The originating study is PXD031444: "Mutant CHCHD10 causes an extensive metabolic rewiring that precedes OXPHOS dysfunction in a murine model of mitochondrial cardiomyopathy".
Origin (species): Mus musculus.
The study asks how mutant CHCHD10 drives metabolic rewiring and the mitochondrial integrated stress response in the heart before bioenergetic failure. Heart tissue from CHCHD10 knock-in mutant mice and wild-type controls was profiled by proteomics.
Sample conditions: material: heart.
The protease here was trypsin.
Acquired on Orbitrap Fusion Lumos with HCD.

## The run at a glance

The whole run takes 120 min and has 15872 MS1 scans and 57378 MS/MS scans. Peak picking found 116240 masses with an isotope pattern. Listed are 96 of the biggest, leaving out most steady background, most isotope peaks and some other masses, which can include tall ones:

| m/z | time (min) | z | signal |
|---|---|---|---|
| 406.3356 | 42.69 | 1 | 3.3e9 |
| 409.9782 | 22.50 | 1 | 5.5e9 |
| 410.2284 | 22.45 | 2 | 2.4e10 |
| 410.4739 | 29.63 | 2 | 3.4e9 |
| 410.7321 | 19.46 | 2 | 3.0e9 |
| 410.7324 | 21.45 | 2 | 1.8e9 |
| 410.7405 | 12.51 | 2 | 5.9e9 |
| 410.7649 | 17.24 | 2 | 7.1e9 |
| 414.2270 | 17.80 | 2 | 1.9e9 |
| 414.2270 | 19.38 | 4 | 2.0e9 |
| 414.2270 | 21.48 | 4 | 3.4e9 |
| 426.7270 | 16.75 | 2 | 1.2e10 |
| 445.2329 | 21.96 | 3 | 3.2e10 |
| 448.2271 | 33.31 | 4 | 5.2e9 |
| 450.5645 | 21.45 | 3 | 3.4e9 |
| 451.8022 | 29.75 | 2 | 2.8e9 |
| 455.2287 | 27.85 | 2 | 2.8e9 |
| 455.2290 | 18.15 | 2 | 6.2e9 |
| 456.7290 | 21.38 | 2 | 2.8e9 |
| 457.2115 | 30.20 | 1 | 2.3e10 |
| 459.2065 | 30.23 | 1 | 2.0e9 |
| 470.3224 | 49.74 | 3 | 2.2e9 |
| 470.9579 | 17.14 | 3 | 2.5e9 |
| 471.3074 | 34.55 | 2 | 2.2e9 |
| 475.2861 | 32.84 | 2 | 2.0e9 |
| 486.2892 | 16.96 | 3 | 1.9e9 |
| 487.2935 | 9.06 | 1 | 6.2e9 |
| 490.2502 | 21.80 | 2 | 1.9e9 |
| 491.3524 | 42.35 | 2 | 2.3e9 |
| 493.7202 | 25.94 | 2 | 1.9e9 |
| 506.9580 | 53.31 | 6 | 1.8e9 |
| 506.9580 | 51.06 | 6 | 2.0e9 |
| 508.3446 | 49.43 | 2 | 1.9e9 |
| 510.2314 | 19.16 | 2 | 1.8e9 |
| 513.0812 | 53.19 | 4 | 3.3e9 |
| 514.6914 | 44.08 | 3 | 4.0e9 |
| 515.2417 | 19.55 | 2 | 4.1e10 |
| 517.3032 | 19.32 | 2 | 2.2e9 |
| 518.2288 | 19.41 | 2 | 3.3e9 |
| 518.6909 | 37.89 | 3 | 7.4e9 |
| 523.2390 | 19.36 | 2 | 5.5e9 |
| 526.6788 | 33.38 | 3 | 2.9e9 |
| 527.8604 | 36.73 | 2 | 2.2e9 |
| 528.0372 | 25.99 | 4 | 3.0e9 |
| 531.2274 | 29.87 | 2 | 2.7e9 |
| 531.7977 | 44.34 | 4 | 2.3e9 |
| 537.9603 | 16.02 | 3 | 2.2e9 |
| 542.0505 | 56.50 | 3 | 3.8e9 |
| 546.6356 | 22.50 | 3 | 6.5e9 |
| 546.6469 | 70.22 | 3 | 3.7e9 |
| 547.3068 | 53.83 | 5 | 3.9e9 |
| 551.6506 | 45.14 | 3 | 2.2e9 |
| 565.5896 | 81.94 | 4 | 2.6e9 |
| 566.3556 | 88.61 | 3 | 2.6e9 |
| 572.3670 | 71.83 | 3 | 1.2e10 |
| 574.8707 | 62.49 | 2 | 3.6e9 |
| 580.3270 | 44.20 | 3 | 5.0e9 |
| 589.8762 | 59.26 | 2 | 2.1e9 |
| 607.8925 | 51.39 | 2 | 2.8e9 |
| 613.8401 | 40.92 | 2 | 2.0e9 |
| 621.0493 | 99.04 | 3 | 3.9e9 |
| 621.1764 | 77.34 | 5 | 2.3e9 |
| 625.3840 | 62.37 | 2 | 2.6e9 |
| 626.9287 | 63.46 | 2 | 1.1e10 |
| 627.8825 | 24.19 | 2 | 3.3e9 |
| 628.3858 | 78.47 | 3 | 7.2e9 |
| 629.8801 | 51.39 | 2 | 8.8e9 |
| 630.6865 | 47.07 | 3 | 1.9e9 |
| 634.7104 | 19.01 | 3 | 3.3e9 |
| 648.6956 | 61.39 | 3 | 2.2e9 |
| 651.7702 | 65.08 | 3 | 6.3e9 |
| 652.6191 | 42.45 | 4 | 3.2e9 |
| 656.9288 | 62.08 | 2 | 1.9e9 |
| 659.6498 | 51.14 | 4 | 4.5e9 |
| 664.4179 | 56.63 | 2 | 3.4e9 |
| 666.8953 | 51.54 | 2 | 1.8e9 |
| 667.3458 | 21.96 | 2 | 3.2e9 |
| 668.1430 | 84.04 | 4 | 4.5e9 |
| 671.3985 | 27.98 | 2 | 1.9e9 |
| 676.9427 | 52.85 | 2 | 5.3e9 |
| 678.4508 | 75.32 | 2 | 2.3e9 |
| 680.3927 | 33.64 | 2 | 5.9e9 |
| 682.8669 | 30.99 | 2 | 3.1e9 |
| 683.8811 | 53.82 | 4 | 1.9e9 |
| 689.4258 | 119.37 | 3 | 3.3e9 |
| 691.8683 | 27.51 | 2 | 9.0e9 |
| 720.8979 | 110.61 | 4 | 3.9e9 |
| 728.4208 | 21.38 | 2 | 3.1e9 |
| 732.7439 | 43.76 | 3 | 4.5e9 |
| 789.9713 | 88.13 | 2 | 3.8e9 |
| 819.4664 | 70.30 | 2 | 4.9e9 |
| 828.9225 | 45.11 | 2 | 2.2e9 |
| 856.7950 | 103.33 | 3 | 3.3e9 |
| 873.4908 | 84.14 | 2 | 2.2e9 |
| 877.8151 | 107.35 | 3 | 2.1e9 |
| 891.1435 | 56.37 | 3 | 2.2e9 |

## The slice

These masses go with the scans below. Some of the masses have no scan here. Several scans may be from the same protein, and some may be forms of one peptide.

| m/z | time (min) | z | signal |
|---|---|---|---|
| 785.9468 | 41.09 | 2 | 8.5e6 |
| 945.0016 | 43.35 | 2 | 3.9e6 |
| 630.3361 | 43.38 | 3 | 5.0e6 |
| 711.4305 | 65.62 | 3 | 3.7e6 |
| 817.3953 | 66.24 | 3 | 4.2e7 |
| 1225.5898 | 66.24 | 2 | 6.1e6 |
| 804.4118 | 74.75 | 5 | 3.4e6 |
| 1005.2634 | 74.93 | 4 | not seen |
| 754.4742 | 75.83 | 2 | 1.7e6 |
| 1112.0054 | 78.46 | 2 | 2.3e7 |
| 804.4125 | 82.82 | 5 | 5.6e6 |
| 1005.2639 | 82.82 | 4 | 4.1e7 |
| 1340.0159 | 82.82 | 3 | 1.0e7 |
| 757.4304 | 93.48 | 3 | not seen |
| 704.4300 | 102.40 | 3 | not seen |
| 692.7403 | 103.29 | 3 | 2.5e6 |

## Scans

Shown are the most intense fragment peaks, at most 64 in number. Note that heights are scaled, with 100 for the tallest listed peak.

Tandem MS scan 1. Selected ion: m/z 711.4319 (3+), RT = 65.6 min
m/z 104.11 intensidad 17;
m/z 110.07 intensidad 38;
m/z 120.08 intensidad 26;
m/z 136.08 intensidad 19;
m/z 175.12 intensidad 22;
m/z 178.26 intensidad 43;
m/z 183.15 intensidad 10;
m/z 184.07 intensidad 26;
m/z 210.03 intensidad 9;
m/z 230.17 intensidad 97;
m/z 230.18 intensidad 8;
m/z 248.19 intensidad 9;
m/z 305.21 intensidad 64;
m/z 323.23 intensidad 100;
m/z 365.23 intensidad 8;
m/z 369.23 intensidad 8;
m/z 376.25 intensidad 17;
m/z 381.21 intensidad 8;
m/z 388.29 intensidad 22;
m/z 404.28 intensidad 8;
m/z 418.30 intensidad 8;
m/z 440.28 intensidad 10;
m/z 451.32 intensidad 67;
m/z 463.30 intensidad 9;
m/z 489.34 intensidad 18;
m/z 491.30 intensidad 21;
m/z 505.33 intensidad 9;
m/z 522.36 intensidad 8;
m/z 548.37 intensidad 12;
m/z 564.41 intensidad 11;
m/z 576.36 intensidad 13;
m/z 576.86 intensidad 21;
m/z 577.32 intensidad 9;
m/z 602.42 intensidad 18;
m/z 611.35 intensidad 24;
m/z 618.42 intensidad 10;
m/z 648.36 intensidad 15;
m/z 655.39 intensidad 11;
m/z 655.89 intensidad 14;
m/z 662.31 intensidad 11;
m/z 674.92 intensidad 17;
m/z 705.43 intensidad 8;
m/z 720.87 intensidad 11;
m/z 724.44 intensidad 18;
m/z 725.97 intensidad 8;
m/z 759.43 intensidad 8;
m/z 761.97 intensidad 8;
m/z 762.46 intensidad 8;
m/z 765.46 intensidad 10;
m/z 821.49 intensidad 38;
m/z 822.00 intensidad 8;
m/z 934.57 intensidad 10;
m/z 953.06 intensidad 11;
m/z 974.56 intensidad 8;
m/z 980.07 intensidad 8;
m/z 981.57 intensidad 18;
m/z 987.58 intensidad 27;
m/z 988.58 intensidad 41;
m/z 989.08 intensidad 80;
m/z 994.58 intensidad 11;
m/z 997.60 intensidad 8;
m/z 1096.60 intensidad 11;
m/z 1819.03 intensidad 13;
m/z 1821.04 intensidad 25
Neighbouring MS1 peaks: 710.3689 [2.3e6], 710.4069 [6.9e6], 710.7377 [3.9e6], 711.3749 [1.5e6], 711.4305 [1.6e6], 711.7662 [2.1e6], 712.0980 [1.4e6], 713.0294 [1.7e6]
Leading candidate: [TMTpro]-WLK[TMTpro]DGTVLC[Carbamidomethyl]K[TMTpro]
Probability correct: 99%
Competing matches: nothing close
Protein: Transgelin-2 (Tagln2, Q9WVA4)
Marked peaks:
m/z 451.32: y1
m/z 305.21: cleaved tag
m/z 821.49: y9(2+)
m/z 611.35: y2
m/z 491.30: b1
m/z 724.44: y3
m/z 981.57: y6
m/z 655.89: b6(2+) iso1
m/z 576.36: b4(2+)
m/z 655.39: b6(2+)
m/z 1096.60: y7
m/z 463.30: a1
m/z 705.43: precursor-H2O(3+)

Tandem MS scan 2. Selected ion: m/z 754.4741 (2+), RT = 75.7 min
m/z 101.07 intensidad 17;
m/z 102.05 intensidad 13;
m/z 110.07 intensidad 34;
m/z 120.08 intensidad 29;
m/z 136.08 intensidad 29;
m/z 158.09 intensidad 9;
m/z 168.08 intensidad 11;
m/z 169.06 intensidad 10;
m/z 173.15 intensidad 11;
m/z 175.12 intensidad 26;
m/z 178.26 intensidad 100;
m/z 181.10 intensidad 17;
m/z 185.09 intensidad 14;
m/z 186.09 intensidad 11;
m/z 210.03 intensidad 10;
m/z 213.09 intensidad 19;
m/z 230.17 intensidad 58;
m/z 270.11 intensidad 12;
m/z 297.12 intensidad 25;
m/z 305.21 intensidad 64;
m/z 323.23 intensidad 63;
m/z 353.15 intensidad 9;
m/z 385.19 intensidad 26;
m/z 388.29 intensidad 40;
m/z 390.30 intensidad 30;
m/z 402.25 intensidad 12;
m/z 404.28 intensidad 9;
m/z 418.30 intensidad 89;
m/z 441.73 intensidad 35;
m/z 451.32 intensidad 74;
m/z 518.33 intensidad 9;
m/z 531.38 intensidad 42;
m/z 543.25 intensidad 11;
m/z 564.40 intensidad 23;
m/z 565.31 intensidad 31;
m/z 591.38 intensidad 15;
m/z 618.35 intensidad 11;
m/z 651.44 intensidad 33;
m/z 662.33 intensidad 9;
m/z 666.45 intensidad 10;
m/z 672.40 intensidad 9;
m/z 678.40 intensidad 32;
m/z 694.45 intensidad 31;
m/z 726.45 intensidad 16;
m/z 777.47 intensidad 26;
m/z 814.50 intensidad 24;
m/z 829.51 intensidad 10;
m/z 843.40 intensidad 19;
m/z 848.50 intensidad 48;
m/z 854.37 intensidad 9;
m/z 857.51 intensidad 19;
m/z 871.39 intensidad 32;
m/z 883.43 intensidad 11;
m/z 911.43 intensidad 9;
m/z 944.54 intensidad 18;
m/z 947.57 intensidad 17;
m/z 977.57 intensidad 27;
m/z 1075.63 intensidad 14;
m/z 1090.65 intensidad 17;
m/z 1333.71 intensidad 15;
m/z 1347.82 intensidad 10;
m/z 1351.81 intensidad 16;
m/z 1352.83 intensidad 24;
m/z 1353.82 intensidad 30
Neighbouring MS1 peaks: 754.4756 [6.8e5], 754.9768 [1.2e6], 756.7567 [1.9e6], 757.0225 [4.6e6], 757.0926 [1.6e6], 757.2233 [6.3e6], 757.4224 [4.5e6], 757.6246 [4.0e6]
Leading candidate: [TMTpro]-IIYYSLK[TMTpro]
Probability correct: 50%
Competing matches: [TMTpro]-IYIYSLK[TMTpro] (25%); none of these (25%)
These differ by one swap of neighbours.
Marked peaks (best match):
m/z 418.30: b1
m/z 451.32: y1
m/z 305.21: cleaved tag
m/z 531.38: b2
m/z 651.44: y3
m/z 694.45: b3
m/z 390.30: a1
m/z 136.08: immonium Y
m/z 977.57: y5
m/z 814.50: y4
m/z 564.40: y2
m/z 857.51: b4
m/z 944.54: b5
m/z 1090.65: y6
m/z 666.45: a3

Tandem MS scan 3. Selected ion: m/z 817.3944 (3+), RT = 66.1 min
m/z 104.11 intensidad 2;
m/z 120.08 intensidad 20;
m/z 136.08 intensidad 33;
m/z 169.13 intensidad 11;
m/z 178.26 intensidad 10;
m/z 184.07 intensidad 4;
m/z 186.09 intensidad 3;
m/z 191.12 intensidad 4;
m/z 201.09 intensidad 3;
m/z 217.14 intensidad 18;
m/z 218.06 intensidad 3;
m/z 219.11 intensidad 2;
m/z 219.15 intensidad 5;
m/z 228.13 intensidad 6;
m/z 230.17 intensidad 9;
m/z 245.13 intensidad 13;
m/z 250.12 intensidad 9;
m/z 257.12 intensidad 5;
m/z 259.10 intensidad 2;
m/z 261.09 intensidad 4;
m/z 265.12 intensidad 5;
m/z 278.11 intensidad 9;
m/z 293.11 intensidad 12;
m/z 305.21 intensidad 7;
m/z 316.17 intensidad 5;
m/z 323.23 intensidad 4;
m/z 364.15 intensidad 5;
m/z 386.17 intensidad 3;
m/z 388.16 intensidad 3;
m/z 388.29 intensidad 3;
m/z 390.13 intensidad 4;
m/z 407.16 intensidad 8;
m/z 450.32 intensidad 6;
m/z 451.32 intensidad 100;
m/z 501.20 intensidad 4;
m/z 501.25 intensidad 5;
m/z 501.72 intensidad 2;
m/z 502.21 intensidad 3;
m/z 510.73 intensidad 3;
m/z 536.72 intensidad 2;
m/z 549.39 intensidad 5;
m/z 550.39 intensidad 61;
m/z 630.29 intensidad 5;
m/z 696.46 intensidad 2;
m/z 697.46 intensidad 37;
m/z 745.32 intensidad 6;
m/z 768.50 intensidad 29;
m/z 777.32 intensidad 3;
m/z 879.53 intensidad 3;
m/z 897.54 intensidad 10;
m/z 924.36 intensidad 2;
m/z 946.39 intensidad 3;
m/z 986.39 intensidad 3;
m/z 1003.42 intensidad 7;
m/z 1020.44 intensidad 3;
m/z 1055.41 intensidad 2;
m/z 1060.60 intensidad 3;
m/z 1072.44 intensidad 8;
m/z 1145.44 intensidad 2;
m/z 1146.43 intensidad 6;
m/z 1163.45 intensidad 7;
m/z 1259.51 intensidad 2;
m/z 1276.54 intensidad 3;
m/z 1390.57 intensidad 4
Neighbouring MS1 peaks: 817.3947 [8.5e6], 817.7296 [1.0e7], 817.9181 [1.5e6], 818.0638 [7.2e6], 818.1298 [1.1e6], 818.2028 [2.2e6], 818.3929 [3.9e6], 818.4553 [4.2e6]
Leading candidate: LMAGQEDSNGC[Carbamidomethyl]INYEAFVK[TMTpro]
Probability correct: 99%
Competing matches: nothing close
Protein: Myosin light chain 3 (Myl3, P09542)
Marked peaks:
m/z 451.32: y1
m/z 550.39: y2
m/z 697.46: y3
m/z 136.08: immonium Y
m/z 768.50: y4
m/z 120.08: immonium F
m/z 217.14: a2
m/z 245.13: b2
m/z 293.11: int YE
m/z 897.54: y5
m/z 250.12: int NY-CO
m/z 278.11: int NY
m/z 407.16: int NYE
m/z 305.21: cleaved tag
m/z 1163.45: b11
m/z 1003.42: b10
m/z 745.32: b7
m/z 228.13: int IN
m/z 1146.43: b11-NH3
m/z 316.17: b3
m/z 630.29: b6
m/z 265.12: int YE-CO
m/z 501.25: b5
m/z 364.15: int YEA
m/z 257.12: int AGQ
m/z 191.12: int AF-CO
m/z 1390.57: b13
m/z 388.16: int C[Carbamidomethyl]IN
m/z 946.39: b9
m/z 186.09: int GQ
m/z 879.53: y5-H2O
m/z 1060.60: y6
m/z 1276.54: b12
m/z 218.06: int GC[Carbamidomethyl]
m/z 986.39: b10-NH3
m/z 386.17: int AGQE
m/z 201.09: int EA
m/z 259.10: int SNG
m/z 1145.44: b11-H2O
m/z 219.11: int AF
m/z 1259.51: b12-NH3

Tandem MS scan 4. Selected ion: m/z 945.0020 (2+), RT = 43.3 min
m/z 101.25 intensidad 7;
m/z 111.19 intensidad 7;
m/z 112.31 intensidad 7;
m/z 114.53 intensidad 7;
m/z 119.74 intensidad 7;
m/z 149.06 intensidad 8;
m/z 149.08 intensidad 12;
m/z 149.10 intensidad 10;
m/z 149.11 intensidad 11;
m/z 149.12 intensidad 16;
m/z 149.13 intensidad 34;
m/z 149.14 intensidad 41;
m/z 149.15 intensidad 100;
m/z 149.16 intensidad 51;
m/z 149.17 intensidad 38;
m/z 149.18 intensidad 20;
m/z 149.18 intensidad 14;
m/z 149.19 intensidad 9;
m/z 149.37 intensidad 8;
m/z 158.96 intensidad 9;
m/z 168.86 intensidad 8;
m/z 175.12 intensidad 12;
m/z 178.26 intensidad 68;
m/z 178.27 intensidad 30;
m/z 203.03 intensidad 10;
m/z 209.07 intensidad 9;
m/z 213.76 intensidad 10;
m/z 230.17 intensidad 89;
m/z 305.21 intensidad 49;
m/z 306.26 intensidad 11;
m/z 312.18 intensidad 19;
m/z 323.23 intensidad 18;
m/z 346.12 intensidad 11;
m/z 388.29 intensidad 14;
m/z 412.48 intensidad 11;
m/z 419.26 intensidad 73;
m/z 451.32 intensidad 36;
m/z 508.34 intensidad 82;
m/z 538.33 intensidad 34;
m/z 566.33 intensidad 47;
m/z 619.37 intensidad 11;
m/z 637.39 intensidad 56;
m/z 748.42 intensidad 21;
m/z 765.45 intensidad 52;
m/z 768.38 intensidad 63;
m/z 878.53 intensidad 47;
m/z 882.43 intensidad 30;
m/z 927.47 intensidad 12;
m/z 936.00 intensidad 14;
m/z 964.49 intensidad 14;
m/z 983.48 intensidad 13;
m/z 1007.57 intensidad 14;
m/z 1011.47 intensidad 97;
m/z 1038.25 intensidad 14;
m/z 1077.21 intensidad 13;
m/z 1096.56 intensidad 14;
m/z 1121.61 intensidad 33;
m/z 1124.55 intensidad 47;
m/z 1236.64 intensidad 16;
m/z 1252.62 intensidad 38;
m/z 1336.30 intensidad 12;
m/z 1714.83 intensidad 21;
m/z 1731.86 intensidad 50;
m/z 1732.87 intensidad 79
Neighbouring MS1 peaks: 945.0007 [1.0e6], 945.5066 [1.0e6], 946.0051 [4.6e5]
Leading candidate: [TMTpro]-NFSDNQ[Deamidated]LQEGK[TMTpro]
Probability correct: 99%
Competing matches: nothing close
Protein: Transgelin-2 (Tagln2, Q9WVA4)
Marked peaks:
m/z 1011.47: b6
m/z 508.34: y2
m/z 419.26: b1
m/z 768.38: b4
m/z 637.39: y3
m/z 765.45: y4
m/z 305.21: cleaved tag
m/z 1124.55: b7
m/z 566.33: b2
m/z 878.53: y5
m/z 1252.62: b8
m/z 451.32: y1
m/z 538.33: a2
m/z 1121.61: y7
m/z 882.43: b5
m/z 748.42: y4-NH3
m/z 1236.64: y8
m/z 1007.57: y6
m/z 936.00: precursor-H2O(2+)
m/z 1096.56: a7
m/z 983.48: a6
m/z 619.37: y3-H2O

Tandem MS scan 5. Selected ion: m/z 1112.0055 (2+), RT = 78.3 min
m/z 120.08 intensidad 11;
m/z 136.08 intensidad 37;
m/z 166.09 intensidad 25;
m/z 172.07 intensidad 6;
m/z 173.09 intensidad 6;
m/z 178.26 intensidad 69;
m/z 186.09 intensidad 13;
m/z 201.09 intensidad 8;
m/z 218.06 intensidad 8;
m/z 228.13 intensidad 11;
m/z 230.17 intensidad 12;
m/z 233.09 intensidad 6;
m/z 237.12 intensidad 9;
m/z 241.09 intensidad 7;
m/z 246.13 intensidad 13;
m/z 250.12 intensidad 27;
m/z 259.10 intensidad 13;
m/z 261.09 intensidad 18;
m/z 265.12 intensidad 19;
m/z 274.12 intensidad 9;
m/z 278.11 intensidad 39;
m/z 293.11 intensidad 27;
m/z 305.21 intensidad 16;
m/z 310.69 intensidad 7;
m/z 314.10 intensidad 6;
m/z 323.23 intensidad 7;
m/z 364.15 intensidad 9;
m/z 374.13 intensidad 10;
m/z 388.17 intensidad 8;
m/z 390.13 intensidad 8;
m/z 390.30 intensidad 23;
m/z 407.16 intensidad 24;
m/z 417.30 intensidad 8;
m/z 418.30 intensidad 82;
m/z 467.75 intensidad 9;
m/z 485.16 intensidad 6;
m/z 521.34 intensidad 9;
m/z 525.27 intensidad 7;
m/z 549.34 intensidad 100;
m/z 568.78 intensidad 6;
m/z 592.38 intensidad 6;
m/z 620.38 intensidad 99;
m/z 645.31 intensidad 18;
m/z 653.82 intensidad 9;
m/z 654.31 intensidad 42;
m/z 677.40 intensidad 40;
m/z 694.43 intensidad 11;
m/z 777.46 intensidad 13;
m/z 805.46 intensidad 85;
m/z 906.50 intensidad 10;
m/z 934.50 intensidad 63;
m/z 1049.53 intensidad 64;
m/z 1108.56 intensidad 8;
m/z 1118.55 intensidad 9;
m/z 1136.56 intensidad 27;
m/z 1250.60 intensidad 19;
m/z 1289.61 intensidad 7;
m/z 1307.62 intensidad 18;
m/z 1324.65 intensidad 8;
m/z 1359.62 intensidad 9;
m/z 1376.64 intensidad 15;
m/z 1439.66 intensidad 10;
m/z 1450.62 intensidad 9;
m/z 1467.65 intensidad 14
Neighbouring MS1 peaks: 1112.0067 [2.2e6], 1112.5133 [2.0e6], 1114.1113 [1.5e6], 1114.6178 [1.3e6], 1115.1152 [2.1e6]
Leading candidate: [TMTpro]-LMAGQEDSNGC[Carbamidomethyl]INYEAF
Probability correct: 99%
Competing matches: nothing close
Protein: Myosin light chain 3 (Myl3, P09542)
Marked peaks:
m/z 549.34: b2
m/z 620.38: b3
m/z 805.46: b5
m/z 418.30: b1
m/z 1049.53: b7
m/z 934.50: b6
m/z 677.40: b4
m/z 278.11: int NY
m/z 136.08: immonium Y
m/z 250.12: int NY-CO
m/z 1136.56: b8
m/z 293.11: int YE
m/z 166.09: y1
m/z 407.16: int NYE
m/z 390.30: a1
m/z 1250.60: b9
m/z 265.12: int YE-CO
m/z 1307.62: b10
m/z 305.21: cleaved tag
m/z 1467.65: b11
m/z 777.46: a5
m/z 246.13: int C[Carbamidomethyl]I-CO
m/z 259.10: int SNG
m/z 186.09: int GQ
m/z 120.08: immonium F
m/z 228.13: int IN
m/z 374.13: int DSNG
m/z 1439.66: a11
m/z 906.50: a6
m/z 521.34: a2
m/z 237.12: y2
m/z 364.15: int YEA
m/z 1450.62: b11-NH3
m/z 274.12: int C[Carbamidomethyl]I
m/z 1118.55: b8-H2O
m/z 388.17: int C[Carbamidomethyl]IN
m/z 201.09: int EA
m/z 1108.56: a8
m/z 218.06: int GC[Carbamidomethyl]
m/z 241.09: int SNG-H2O
m/z 1289.61: b10-H2O
m/z 172.07: int NG
m/z 173.09: int EA-CO
m/z 592.38: a3

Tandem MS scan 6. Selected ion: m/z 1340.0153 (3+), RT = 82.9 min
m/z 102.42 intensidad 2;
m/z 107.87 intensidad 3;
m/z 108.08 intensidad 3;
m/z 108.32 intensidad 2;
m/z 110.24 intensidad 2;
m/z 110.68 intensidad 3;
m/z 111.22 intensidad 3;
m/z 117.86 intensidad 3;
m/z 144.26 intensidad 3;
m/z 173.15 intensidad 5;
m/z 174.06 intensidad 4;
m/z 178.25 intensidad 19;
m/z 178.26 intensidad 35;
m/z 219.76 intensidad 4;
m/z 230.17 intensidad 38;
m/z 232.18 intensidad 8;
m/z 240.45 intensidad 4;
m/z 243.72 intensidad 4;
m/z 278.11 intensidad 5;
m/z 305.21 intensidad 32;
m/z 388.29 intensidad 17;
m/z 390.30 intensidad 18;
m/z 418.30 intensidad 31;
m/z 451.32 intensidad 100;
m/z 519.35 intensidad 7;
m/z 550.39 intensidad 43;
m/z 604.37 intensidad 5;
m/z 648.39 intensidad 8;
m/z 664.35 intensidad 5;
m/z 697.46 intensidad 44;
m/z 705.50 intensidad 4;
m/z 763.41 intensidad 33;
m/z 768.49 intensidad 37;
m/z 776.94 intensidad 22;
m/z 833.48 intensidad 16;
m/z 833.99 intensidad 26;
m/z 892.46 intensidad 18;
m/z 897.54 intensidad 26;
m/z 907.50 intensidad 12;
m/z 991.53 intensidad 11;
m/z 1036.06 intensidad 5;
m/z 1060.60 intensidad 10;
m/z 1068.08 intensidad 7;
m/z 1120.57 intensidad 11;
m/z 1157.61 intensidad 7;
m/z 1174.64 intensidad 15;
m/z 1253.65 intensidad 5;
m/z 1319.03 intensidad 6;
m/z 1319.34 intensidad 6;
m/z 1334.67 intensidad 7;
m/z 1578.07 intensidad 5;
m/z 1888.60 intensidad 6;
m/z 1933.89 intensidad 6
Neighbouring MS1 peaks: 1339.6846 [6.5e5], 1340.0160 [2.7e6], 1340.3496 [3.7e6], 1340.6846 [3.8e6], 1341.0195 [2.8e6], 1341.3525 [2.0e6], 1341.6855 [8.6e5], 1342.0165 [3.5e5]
Relative to scan 3, this peptide measures about 1567.86 Da heavier. Recurring here: that scan's y1, y2, y3, y4, y5 and y6.
Leading candidate: [TMTpro]-LTEDEVEK[TMTpro]LM[Oxidation]AGQEDSNGC[Carbamidomethyl]INYEAFVK[TMTpro]
Probability correct: 99%
Competing matches: nothing close
Protein: Myosin light chain 3 (Myl3, P09542)
Marked peaks:
m/z 451.32: y1
m/z 697.46: y3
m/z 550.39: y2
m/z 768.49: y4
m/z 763.41: b4
m/z 305.21: cleaved tag
m/z 418.30: b1
m/z 897.54: y5
m/z 833.99: b9(2+) iso1
m/z 776.94: b8(2+)
m/z 892.46: b5
m/z 390.30: a1
m/z 833.48: b9(2+)
m/z 1174.64: y7
m/z 1120.57: b7
m/z 991.53: b6
m/z 1060.60: y6
m/z 648.39: b3
m/z 519.35: b2
m/z 1157.61: y7-NH3
m/z 278.11: int NY

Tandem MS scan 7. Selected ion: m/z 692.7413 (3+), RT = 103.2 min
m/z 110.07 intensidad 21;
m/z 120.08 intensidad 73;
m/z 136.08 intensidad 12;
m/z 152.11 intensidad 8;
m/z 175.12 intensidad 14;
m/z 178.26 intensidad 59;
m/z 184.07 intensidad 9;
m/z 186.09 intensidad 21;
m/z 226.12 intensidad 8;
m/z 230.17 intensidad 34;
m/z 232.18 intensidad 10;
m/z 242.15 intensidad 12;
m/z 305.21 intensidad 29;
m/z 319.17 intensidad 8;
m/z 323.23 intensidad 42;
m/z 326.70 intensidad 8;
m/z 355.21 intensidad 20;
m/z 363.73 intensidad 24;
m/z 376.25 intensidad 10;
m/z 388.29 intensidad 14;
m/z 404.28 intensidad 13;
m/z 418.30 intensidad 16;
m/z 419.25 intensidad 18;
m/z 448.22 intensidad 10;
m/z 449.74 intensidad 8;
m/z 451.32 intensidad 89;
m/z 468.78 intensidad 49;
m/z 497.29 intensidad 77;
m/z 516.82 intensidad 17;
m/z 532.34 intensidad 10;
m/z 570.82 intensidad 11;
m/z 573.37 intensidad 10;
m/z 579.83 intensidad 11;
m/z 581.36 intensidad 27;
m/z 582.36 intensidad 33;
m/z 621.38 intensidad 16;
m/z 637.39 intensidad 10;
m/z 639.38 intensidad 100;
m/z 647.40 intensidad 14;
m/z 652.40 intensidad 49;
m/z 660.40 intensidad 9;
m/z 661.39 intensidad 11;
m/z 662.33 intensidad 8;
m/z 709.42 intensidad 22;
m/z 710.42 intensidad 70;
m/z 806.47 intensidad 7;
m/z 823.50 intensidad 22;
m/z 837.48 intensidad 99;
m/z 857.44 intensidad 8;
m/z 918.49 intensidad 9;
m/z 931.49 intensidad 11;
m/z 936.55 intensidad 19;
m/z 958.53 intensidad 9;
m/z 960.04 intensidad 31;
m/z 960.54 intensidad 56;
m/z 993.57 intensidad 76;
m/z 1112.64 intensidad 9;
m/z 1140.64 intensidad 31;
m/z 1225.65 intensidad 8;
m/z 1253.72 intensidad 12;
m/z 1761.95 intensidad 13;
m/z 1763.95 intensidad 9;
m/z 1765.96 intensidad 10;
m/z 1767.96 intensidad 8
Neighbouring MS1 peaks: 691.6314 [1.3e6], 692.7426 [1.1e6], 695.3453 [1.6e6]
Leading candidate: [TMTpro]-LYAGQVGFLIAGMK[TMTpro]
Probability correct: 90%
Competing matches: nothing close
Protein: Translation factor Guf1, mitochondrial (Guf1, Q8C3X4)
Marked peaks:
m/z 639.38: y3
m/z 837.48: b5
m/z 451.32: y1
m/z 993.57: b7
m/z 120.08: immonium F
m/z 710.42: y4
m/z 652.40: b3
m/z 582.36: y2
m/z 1140.64: b8
m/z 305.21: cleaved tag
m/z 581.36: b2
m/z 709.42: b4
m/z 823.50: y5
m/z 186.09: int GQ
m/z 936.55: b6
m/z 621.38: y3-H2O
m/z 418.30: b1
m/z 242.15: int IAG
m/z 136.08: immonium Y
m/z 1253.72: b9
m/z 1112.64: a8

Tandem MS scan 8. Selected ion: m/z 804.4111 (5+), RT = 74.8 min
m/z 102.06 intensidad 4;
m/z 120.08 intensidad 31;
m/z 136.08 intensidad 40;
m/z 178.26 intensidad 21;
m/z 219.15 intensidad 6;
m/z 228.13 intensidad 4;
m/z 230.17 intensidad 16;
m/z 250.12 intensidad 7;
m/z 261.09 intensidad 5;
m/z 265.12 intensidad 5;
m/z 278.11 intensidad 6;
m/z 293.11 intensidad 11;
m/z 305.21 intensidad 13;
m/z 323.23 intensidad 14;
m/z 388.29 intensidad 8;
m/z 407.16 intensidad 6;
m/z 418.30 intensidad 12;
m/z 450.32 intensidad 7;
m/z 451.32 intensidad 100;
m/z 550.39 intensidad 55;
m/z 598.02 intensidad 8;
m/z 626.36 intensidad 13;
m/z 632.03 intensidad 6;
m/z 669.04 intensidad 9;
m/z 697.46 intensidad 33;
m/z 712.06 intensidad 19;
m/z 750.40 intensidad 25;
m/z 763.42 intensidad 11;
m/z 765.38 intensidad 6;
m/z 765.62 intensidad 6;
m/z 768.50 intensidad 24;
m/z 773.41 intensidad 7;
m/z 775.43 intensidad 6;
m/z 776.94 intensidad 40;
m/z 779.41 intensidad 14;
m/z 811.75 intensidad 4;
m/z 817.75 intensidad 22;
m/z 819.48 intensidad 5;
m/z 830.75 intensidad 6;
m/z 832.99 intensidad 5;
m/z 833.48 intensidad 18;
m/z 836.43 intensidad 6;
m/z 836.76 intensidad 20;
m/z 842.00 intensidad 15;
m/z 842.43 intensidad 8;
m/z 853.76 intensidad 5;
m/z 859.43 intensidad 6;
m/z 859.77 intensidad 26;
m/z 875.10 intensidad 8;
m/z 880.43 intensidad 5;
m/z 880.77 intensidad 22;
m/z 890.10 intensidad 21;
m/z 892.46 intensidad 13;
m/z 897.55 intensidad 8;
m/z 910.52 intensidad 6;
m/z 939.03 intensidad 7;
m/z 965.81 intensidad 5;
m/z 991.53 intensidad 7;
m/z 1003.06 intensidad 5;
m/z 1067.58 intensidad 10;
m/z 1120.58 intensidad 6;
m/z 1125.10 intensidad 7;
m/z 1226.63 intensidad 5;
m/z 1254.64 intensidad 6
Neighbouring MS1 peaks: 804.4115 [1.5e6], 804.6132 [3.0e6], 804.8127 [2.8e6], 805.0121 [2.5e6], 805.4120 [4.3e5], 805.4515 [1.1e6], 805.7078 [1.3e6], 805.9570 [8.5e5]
Same neutral mass as scan 6, in a different charge state, but 8 min earlier. Recurring here: that scan's b7, b8(2+), b9(2+), y1, y2, y3, y4 and y5.
Leading candidate: [TMTpro]-LTEDEVEK[TMTpro]LM[Oxidation]AGQEDSNGC[Carbamidomethyl]INYEAFVK[TMTpro]
Probability correct: 90%
Competing matches: nothing close
Protein: Myosin light chain 3 (Myl3, P09542)
Marked peaks:
m/z 451.32: y1
m/z 550.39: y2
m/z 136.08: immonium Y
m/z 776.94: b8(2+)
m/z 697.46: y3
m/z 120.08: immonium F
m/z 768.50: y4
m/z 833.48: b9(2+)
m/z 305.21: cleaved tag
m/z 892.46: b5
m/z 418.30: b1
m/z 763.42: b4
m/z 293.11: int YE
m/z 897.55: y5
m/z 250.12: int NY-CO
m/z 991.53: b6
m/z 1120.58: b7
m/z 278.11: int NY
m/z 407.16: int NYE
m/z 265.12: int YE-CO
m/z 102.06: immonium E
m/z 228.13: int IN

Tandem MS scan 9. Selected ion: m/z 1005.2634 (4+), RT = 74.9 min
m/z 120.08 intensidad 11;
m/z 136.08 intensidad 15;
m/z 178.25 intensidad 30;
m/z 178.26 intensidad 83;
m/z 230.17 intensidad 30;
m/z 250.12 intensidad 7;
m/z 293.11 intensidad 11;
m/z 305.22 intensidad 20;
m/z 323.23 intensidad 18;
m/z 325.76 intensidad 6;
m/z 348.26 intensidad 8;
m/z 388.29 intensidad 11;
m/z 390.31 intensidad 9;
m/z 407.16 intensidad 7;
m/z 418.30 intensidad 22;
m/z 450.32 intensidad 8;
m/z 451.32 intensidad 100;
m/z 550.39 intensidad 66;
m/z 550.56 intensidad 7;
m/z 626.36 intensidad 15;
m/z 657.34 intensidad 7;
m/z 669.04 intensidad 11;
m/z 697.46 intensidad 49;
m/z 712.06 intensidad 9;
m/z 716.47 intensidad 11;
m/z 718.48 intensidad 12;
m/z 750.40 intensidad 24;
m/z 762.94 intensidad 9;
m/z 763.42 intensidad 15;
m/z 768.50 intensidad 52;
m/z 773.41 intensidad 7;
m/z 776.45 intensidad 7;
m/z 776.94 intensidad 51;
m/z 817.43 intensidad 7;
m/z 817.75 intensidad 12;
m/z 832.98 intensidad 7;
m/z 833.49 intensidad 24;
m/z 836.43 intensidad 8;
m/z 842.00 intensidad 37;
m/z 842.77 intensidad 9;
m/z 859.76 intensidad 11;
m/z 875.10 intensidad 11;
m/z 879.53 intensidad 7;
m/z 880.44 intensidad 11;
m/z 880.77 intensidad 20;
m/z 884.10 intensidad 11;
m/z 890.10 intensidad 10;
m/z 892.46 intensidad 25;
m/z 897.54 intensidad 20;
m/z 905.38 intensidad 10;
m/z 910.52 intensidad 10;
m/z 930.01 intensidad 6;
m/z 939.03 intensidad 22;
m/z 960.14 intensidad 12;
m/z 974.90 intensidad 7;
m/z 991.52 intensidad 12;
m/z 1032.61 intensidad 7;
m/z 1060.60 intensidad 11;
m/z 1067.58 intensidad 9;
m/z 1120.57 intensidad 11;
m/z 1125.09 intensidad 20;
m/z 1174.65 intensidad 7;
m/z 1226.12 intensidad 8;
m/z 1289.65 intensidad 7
The same neutral mass as scan 6, at another charge, but 8 min earlier. Shared peaks include scan 6's b9(2+), y1, y2, y3, y4, y5, y6 and y7.
Leading candidate: [TMTpro]-LTEDEVEK[TMTpro]LM[Oxidation]AGQEDSNGC[Carbamidomethyl]INYEAFVK[TMTpro]
Probability correct: 99%
Competing matches: nothing close
Protein: Myosin light chain 3 (Myl3, P09542)
Marked peaks:
m/z 451.32: y1
m/z 550.39: y2
m/z 768.50: y4
m/z 776.94: b8(2+)
m/z 697.46: y3
m/z 892.46: b5
m/z 833.49: b9(2+)
m/z 418.30: b1
m/z 897.54: y5
m/z 305.22: cleaved tag
m/z 136.08: immonium Y
m/z 763.42: b4
m/z 991.52: b6
m/z 1060.60: y6
m/z 1120.57: b7
m/z 293.11: int YE
m/z 120.08: immonium F
m/z 390.31: a1
m/z 1174.65: y7
m/z 407.16: int NYE
m/z 879.53: y5-H2O

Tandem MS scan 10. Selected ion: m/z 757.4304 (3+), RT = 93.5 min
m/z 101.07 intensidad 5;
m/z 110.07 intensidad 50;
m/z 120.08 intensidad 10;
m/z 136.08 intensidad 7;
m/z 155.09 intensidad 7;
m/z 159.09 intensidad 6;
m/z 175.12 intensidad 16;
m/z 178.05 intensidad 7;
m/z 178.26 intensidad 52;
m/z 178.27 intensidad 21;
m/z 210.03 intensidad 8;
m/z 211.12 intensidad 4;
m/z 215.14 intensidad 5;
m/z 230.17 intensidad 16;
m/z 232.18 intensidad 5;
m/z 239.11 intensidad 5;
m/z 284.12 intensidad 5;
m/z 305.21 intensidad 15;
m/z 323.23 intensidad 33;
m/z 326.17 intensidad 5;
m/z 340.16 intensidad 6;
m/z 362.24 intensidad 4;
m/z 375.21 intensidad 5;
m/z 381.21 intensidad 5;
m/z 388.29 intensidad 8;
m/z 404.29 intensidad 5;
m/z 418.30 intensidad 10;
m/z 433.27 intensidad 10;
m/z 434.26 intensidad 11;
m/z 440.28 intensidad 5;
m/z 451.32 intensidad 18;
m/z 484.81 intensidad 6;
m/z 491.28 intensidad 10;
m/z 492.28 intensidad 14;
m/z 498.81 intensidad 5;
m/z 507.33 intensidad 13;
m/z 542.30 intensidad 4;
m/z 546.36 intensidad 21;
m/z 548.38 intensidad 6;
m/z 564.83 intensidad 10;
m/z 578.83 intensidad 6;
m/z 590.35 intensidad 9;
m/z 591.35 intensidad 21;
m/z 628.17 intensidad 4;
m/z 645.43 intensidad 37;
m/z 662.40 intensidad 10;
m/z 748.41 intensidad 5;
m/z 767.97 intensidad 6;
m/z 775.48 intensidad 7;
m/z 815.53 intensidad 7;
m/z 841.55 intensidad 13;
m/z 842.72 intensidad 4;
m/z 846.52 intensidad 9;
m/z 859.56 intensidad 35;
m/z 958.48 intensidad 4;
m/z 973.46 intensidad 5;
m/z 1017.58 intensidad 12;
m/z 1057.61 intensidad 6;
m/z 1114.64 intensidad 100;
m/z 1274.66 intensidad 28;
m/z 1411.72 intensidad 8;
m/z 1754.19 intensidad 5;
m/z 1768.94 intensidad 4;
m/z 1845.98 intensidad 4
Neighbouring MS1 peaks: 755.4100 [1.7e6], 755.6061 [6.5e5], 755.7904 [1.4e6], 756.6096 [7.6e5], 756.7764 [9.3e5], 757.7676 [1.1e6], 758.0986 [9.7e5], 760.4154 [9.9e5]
Leading candidate: [TMTpro]-QLVLTHC[Carbamidomethyl]PGNALFNLLR
Probability correct: 99%
Competing matches: nothing close
Protein: N-acetylmuramoyl-L-alanine amidase (Pglyrp2, Q8VCS0)
Marked peaks:
m/z 1114.64: y10
m/z 110.07: immonium H
m/z 645.43: b3
m/z 859.56: b5
m/z 1274.66: y11
m/z 546.36: b2
m/z 175.12: y1
m/z 305.21: cleaved tag
m/z 841.55: b5-H2O
m/z 1017.58: y9
m/z 433.27: b1
m/z 120.08: immonium F
m/z 662.40: y5
m/z 846.52: y7
m/z 1411.72: y12
m/z 775.48: y6
m/z 578.83: b7(2+)
m/z 340.16: int PGNA
m/z 239.11: int TH
m/z 748.41: b11(2+)
m/z 101.07: immonium Q
m/z 375.21: int LFN
m/z 215.14: int LT
m/z 498.81: b6(2+)
m/z 211.12: int TH-CO

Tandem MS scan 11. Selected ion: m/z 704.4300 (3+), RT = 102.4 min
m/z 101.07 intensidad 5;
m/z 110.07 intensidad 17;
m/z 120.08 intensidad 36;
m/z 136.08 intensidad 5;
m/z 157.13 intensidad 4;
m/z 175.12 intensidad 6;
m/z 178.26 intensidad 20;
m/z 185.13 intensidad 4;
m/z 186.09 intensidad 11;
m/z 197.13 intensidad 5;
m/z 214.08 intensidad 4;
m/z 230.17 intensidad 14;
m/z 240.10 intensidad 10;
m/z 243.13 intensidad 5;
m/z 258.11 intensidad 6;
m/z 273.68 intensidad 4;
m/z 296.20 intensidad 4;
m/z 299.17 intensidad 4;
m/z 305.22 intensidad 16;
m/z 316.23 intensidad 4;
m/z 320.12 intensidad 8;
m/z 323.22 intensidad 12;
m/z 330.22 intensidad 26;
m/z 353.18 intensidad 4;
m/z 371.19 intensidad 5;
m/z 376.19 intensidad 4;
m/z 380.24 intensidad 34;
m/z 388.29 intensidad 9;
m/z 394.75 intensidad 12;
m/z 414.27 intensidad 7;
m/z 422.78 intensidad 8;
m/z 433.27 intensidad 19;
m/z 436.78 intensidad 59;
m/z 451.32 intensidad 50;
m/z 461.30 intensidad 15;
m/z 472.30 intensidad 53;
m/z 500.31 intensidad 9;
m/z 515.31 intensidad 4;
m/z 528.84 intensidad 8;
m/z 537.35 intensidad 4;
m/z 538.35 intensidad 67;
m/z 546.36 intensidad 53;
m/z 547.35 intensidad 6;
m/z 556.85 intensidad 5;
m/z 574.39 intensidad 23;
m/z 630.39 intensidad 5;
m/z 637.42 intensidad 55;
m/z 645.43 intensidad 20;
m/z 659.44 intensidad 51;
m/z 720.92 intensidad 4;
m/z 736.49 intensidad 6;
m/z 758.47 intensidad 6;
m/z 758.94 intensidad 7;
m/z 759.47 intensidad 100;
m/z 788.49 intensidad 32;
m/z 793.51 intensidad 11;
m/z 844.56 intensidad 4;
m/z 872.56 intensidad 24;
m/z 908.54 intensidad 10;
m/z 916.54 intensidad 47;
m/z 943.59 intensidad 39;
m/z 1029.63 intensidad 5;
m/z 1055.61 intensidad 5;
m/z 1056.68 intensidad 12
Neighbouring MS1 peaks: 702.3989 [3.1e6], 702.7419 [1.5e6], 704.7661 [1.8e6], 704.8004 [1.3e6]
Leading candidate: [TMTpro]-GVIANIALFDGVVSK[TMTpro]
Probability correct: 99%
Competing matches: nothing close
Protein: Translation factor Guf1, mitochondrial (Guf1, Q8C3X4)
Marked peaks:
m/z 759.47: b5
m/z 538.35: y2
m/z 637.42: y3
m/z 451.32: y1
m/z 943.59: b7
m/z 120.08: immonium F
m/z 872.56: b6
m/z 574.39: b3
m/z 645.43: b4
m/z 305.22: cleaved tag
m/z 461.30: b2
m/z 1056.68: b8
m/z 186.09: int AN
m/z 793.51: y5
m/z 908.54: y6
m/z 320.12: int FDG
m/z 736.49: y4
m/z 1055.61: y7
m/z 371.19: int DGVV
m/z 299.17: int IAN
m/z 185.13: int IA
m/z 157.13: int IA-CO
m/z 844.56: a6
m/z 376.19: int LFD

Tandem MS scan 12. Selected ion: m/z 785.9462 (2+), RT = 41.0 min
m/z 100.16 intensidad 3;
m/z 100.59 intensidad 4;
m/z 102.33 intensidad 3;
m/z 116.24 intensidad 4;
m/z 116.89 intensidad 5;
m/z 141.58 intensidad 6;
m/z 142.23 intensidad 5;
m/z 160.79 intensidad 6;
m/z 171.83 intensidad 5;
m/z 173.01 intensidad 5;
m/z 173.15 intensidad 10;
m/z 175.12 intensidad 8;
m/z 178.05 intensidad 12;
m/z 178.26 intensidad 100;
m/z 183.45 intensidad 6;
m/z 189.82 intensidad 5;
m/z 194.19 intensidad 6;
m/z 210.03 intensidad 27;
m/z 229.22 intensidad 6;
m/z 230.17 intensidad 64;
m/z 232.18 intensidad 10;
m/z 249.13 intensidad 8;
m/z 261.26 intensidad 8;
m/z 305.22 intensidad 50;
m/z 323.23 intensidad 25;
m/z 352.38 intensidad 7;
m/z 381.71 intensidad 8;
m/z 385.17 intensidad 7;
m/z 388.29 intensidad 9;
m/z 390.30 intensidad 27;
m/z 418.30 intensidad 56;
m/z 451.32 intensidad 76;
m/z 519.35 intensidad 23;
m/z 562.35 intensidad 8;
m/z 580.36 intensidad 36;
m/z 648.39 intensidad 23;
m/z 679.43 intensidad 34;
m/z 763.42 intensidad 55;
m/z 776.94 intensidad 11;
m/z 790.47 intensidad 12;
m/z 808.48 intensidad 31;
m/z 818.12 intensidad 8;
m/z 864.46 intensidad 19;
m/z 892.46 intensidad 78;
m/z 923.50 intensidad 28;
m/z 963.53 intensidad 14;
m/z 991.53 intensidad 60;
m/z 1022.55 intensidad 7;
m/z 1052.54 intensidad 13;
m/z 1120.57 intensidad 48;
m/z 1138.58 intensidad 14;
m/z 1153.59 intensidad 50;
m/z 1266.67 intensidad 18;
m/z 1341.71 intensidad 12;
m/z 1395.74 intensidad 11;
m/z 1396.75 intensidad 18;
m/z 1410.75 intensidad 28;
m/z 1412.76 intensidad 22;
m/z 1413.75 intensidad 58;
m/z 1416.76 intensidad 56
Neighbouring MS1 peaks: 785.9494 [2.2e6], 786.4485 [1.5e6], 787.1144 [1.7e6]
Compared with scan 8, the neutral mass is about 2447.14 Da lighter. The peaks in common include that scan's b1, b4, b5, b6, b7 and y1.
Leading candidate: [TMTpro]-LTEDEVEK[TMTpro]
Probability correct: 99%
Competing matches: nothing close
Protein: Myosin light chain 3 (Myl3, P09542)
Marked peaks:
m/z 892.46: b5
m/z 451.32: y1
m/z 991.53: b6
m/z 418.30: b1
m/z 763.42: b4
m/z 305.22: cleaved tag
m/z 1153.59: y7
m/z 1120.57: b7
m/z 580.36: y2
m/z 679.43: y3
m/z 808.48: y4
m/z 923.50: y5
m/z 390.30: a1
m/z 648.39: b3
m/z 519.35: b2
m/z 864.46: a5
m/z 963.53: a6
m/z 1052.54: y6
m/z 790.47: y4-H2O
m/z 776.94: precursor-H2O(2+)
m/z 562.35: y2-H2O

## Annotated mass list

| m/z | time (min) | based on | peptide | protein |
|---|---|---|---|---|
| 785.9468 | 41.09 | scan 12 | [TMTpro]-LTEDEVEK[TMTpro] | Myl3 |
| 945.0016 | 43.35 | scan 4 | [TMTpro]-NFSDNQ[Deamidated]LQEGK[TMTpro] | Tagln2 |
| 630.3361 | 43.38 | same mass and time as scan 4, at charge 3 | [TMTpro]-NFSDNQ[Deamidated]LQEGK[TMTpro] | Tagln2 |
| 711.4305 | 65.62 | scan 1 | [TMTpro]-WLK[TMTpro]DGTVLC[Carbamidomethyl]K[TMTpro] | Tagln2 |
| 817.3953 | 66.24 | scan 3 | LMAGQEDSNGC[Carbamidomethyl]INYEAFVK[TMTpro] | Myl3 |
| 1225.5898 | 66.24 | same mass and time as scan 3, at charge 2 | LMAGQEDSNGC[Carbamidomethyl]INYEAFVK[TMTpro] | Myl3 |
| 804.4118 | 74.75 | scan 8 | [TMTpro]-LTEDEVEK[TMTpro]LM[Oxidation]AGQEDSNGC[Carbamidomethyl]INYEAFVK[TMTpro] | Myl3 |
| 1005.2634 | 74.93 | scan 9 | [TMTpro]-LTEDEVEK[TMTpro]LM[Oxidation]AGQEDSNGC[Carbamidomethyl]INYEAFVK[TMTpro] | Myl3 |
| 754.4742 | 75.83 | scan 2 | [TMTpro]-IIYYSLK[TMTpro] (uncertain) | - |
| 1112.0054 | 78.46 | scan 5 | [TMTpro]-LMAGQEDSNGC[Carbamidomethyl]INYEAF | Myl3 |
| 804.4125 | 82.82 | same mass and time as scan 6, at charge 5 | [TMTpro]-LTEDEVEK[TMTpro]LM[Oxidation]AGQEDSNGC[Carbamidomethyl]INYEAFVK[TMTpro] | Myl3 |
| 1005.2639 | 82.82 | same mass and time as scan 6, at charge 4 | [TMTpro]-LTEDEVEK[TMTpro]LM[Oxidation]AGQEDSNGC[Carbamidomethyl]INYEAFVK[TMTpro] | Myl3 |
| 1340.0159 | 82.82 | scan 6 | [TMTpro]-LTEDEVEK[TMTpro]LM[Oxidation]AGQEDSNGC[Carbamidomethyl]INYEAFVK[TMTpro] | Myl3 |
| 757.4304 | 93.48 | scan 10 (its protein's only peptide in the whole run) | [TMTpro]-QLVLTHC[Carbamidomethyl]PGNALFNLLR | Pglyrp2 (rests on one peptide) |
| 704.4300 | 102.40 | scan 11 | [TMTpro]-GVIANIALFDGVVSK[TMTpro] | Guf1 |
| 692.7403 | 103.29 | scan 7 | [TMTpro]-LYAGQVGFLIAGMK[TMTpro] | Guf1 |

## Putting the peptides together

- Scans 1 and 4: 2 peptides of Transgelin-2 (Tagln2, Q9WVA4). These scans cover residues 55-64 and 161-171 of its 199 residues.
- Scans 3, 5, 6, 8, 9 and 12: 4 peptides of Myosin light chain 3 (Myl3, P09542). These scans cover residues 173-199 of its 204 residues.
- Scans 7 and 11: 2 peptides of Translation factor Guf1, mitochondrial (Guf1, Q8C3X4). These scans cover residues 250-264 and 295-308 of its 651 residues.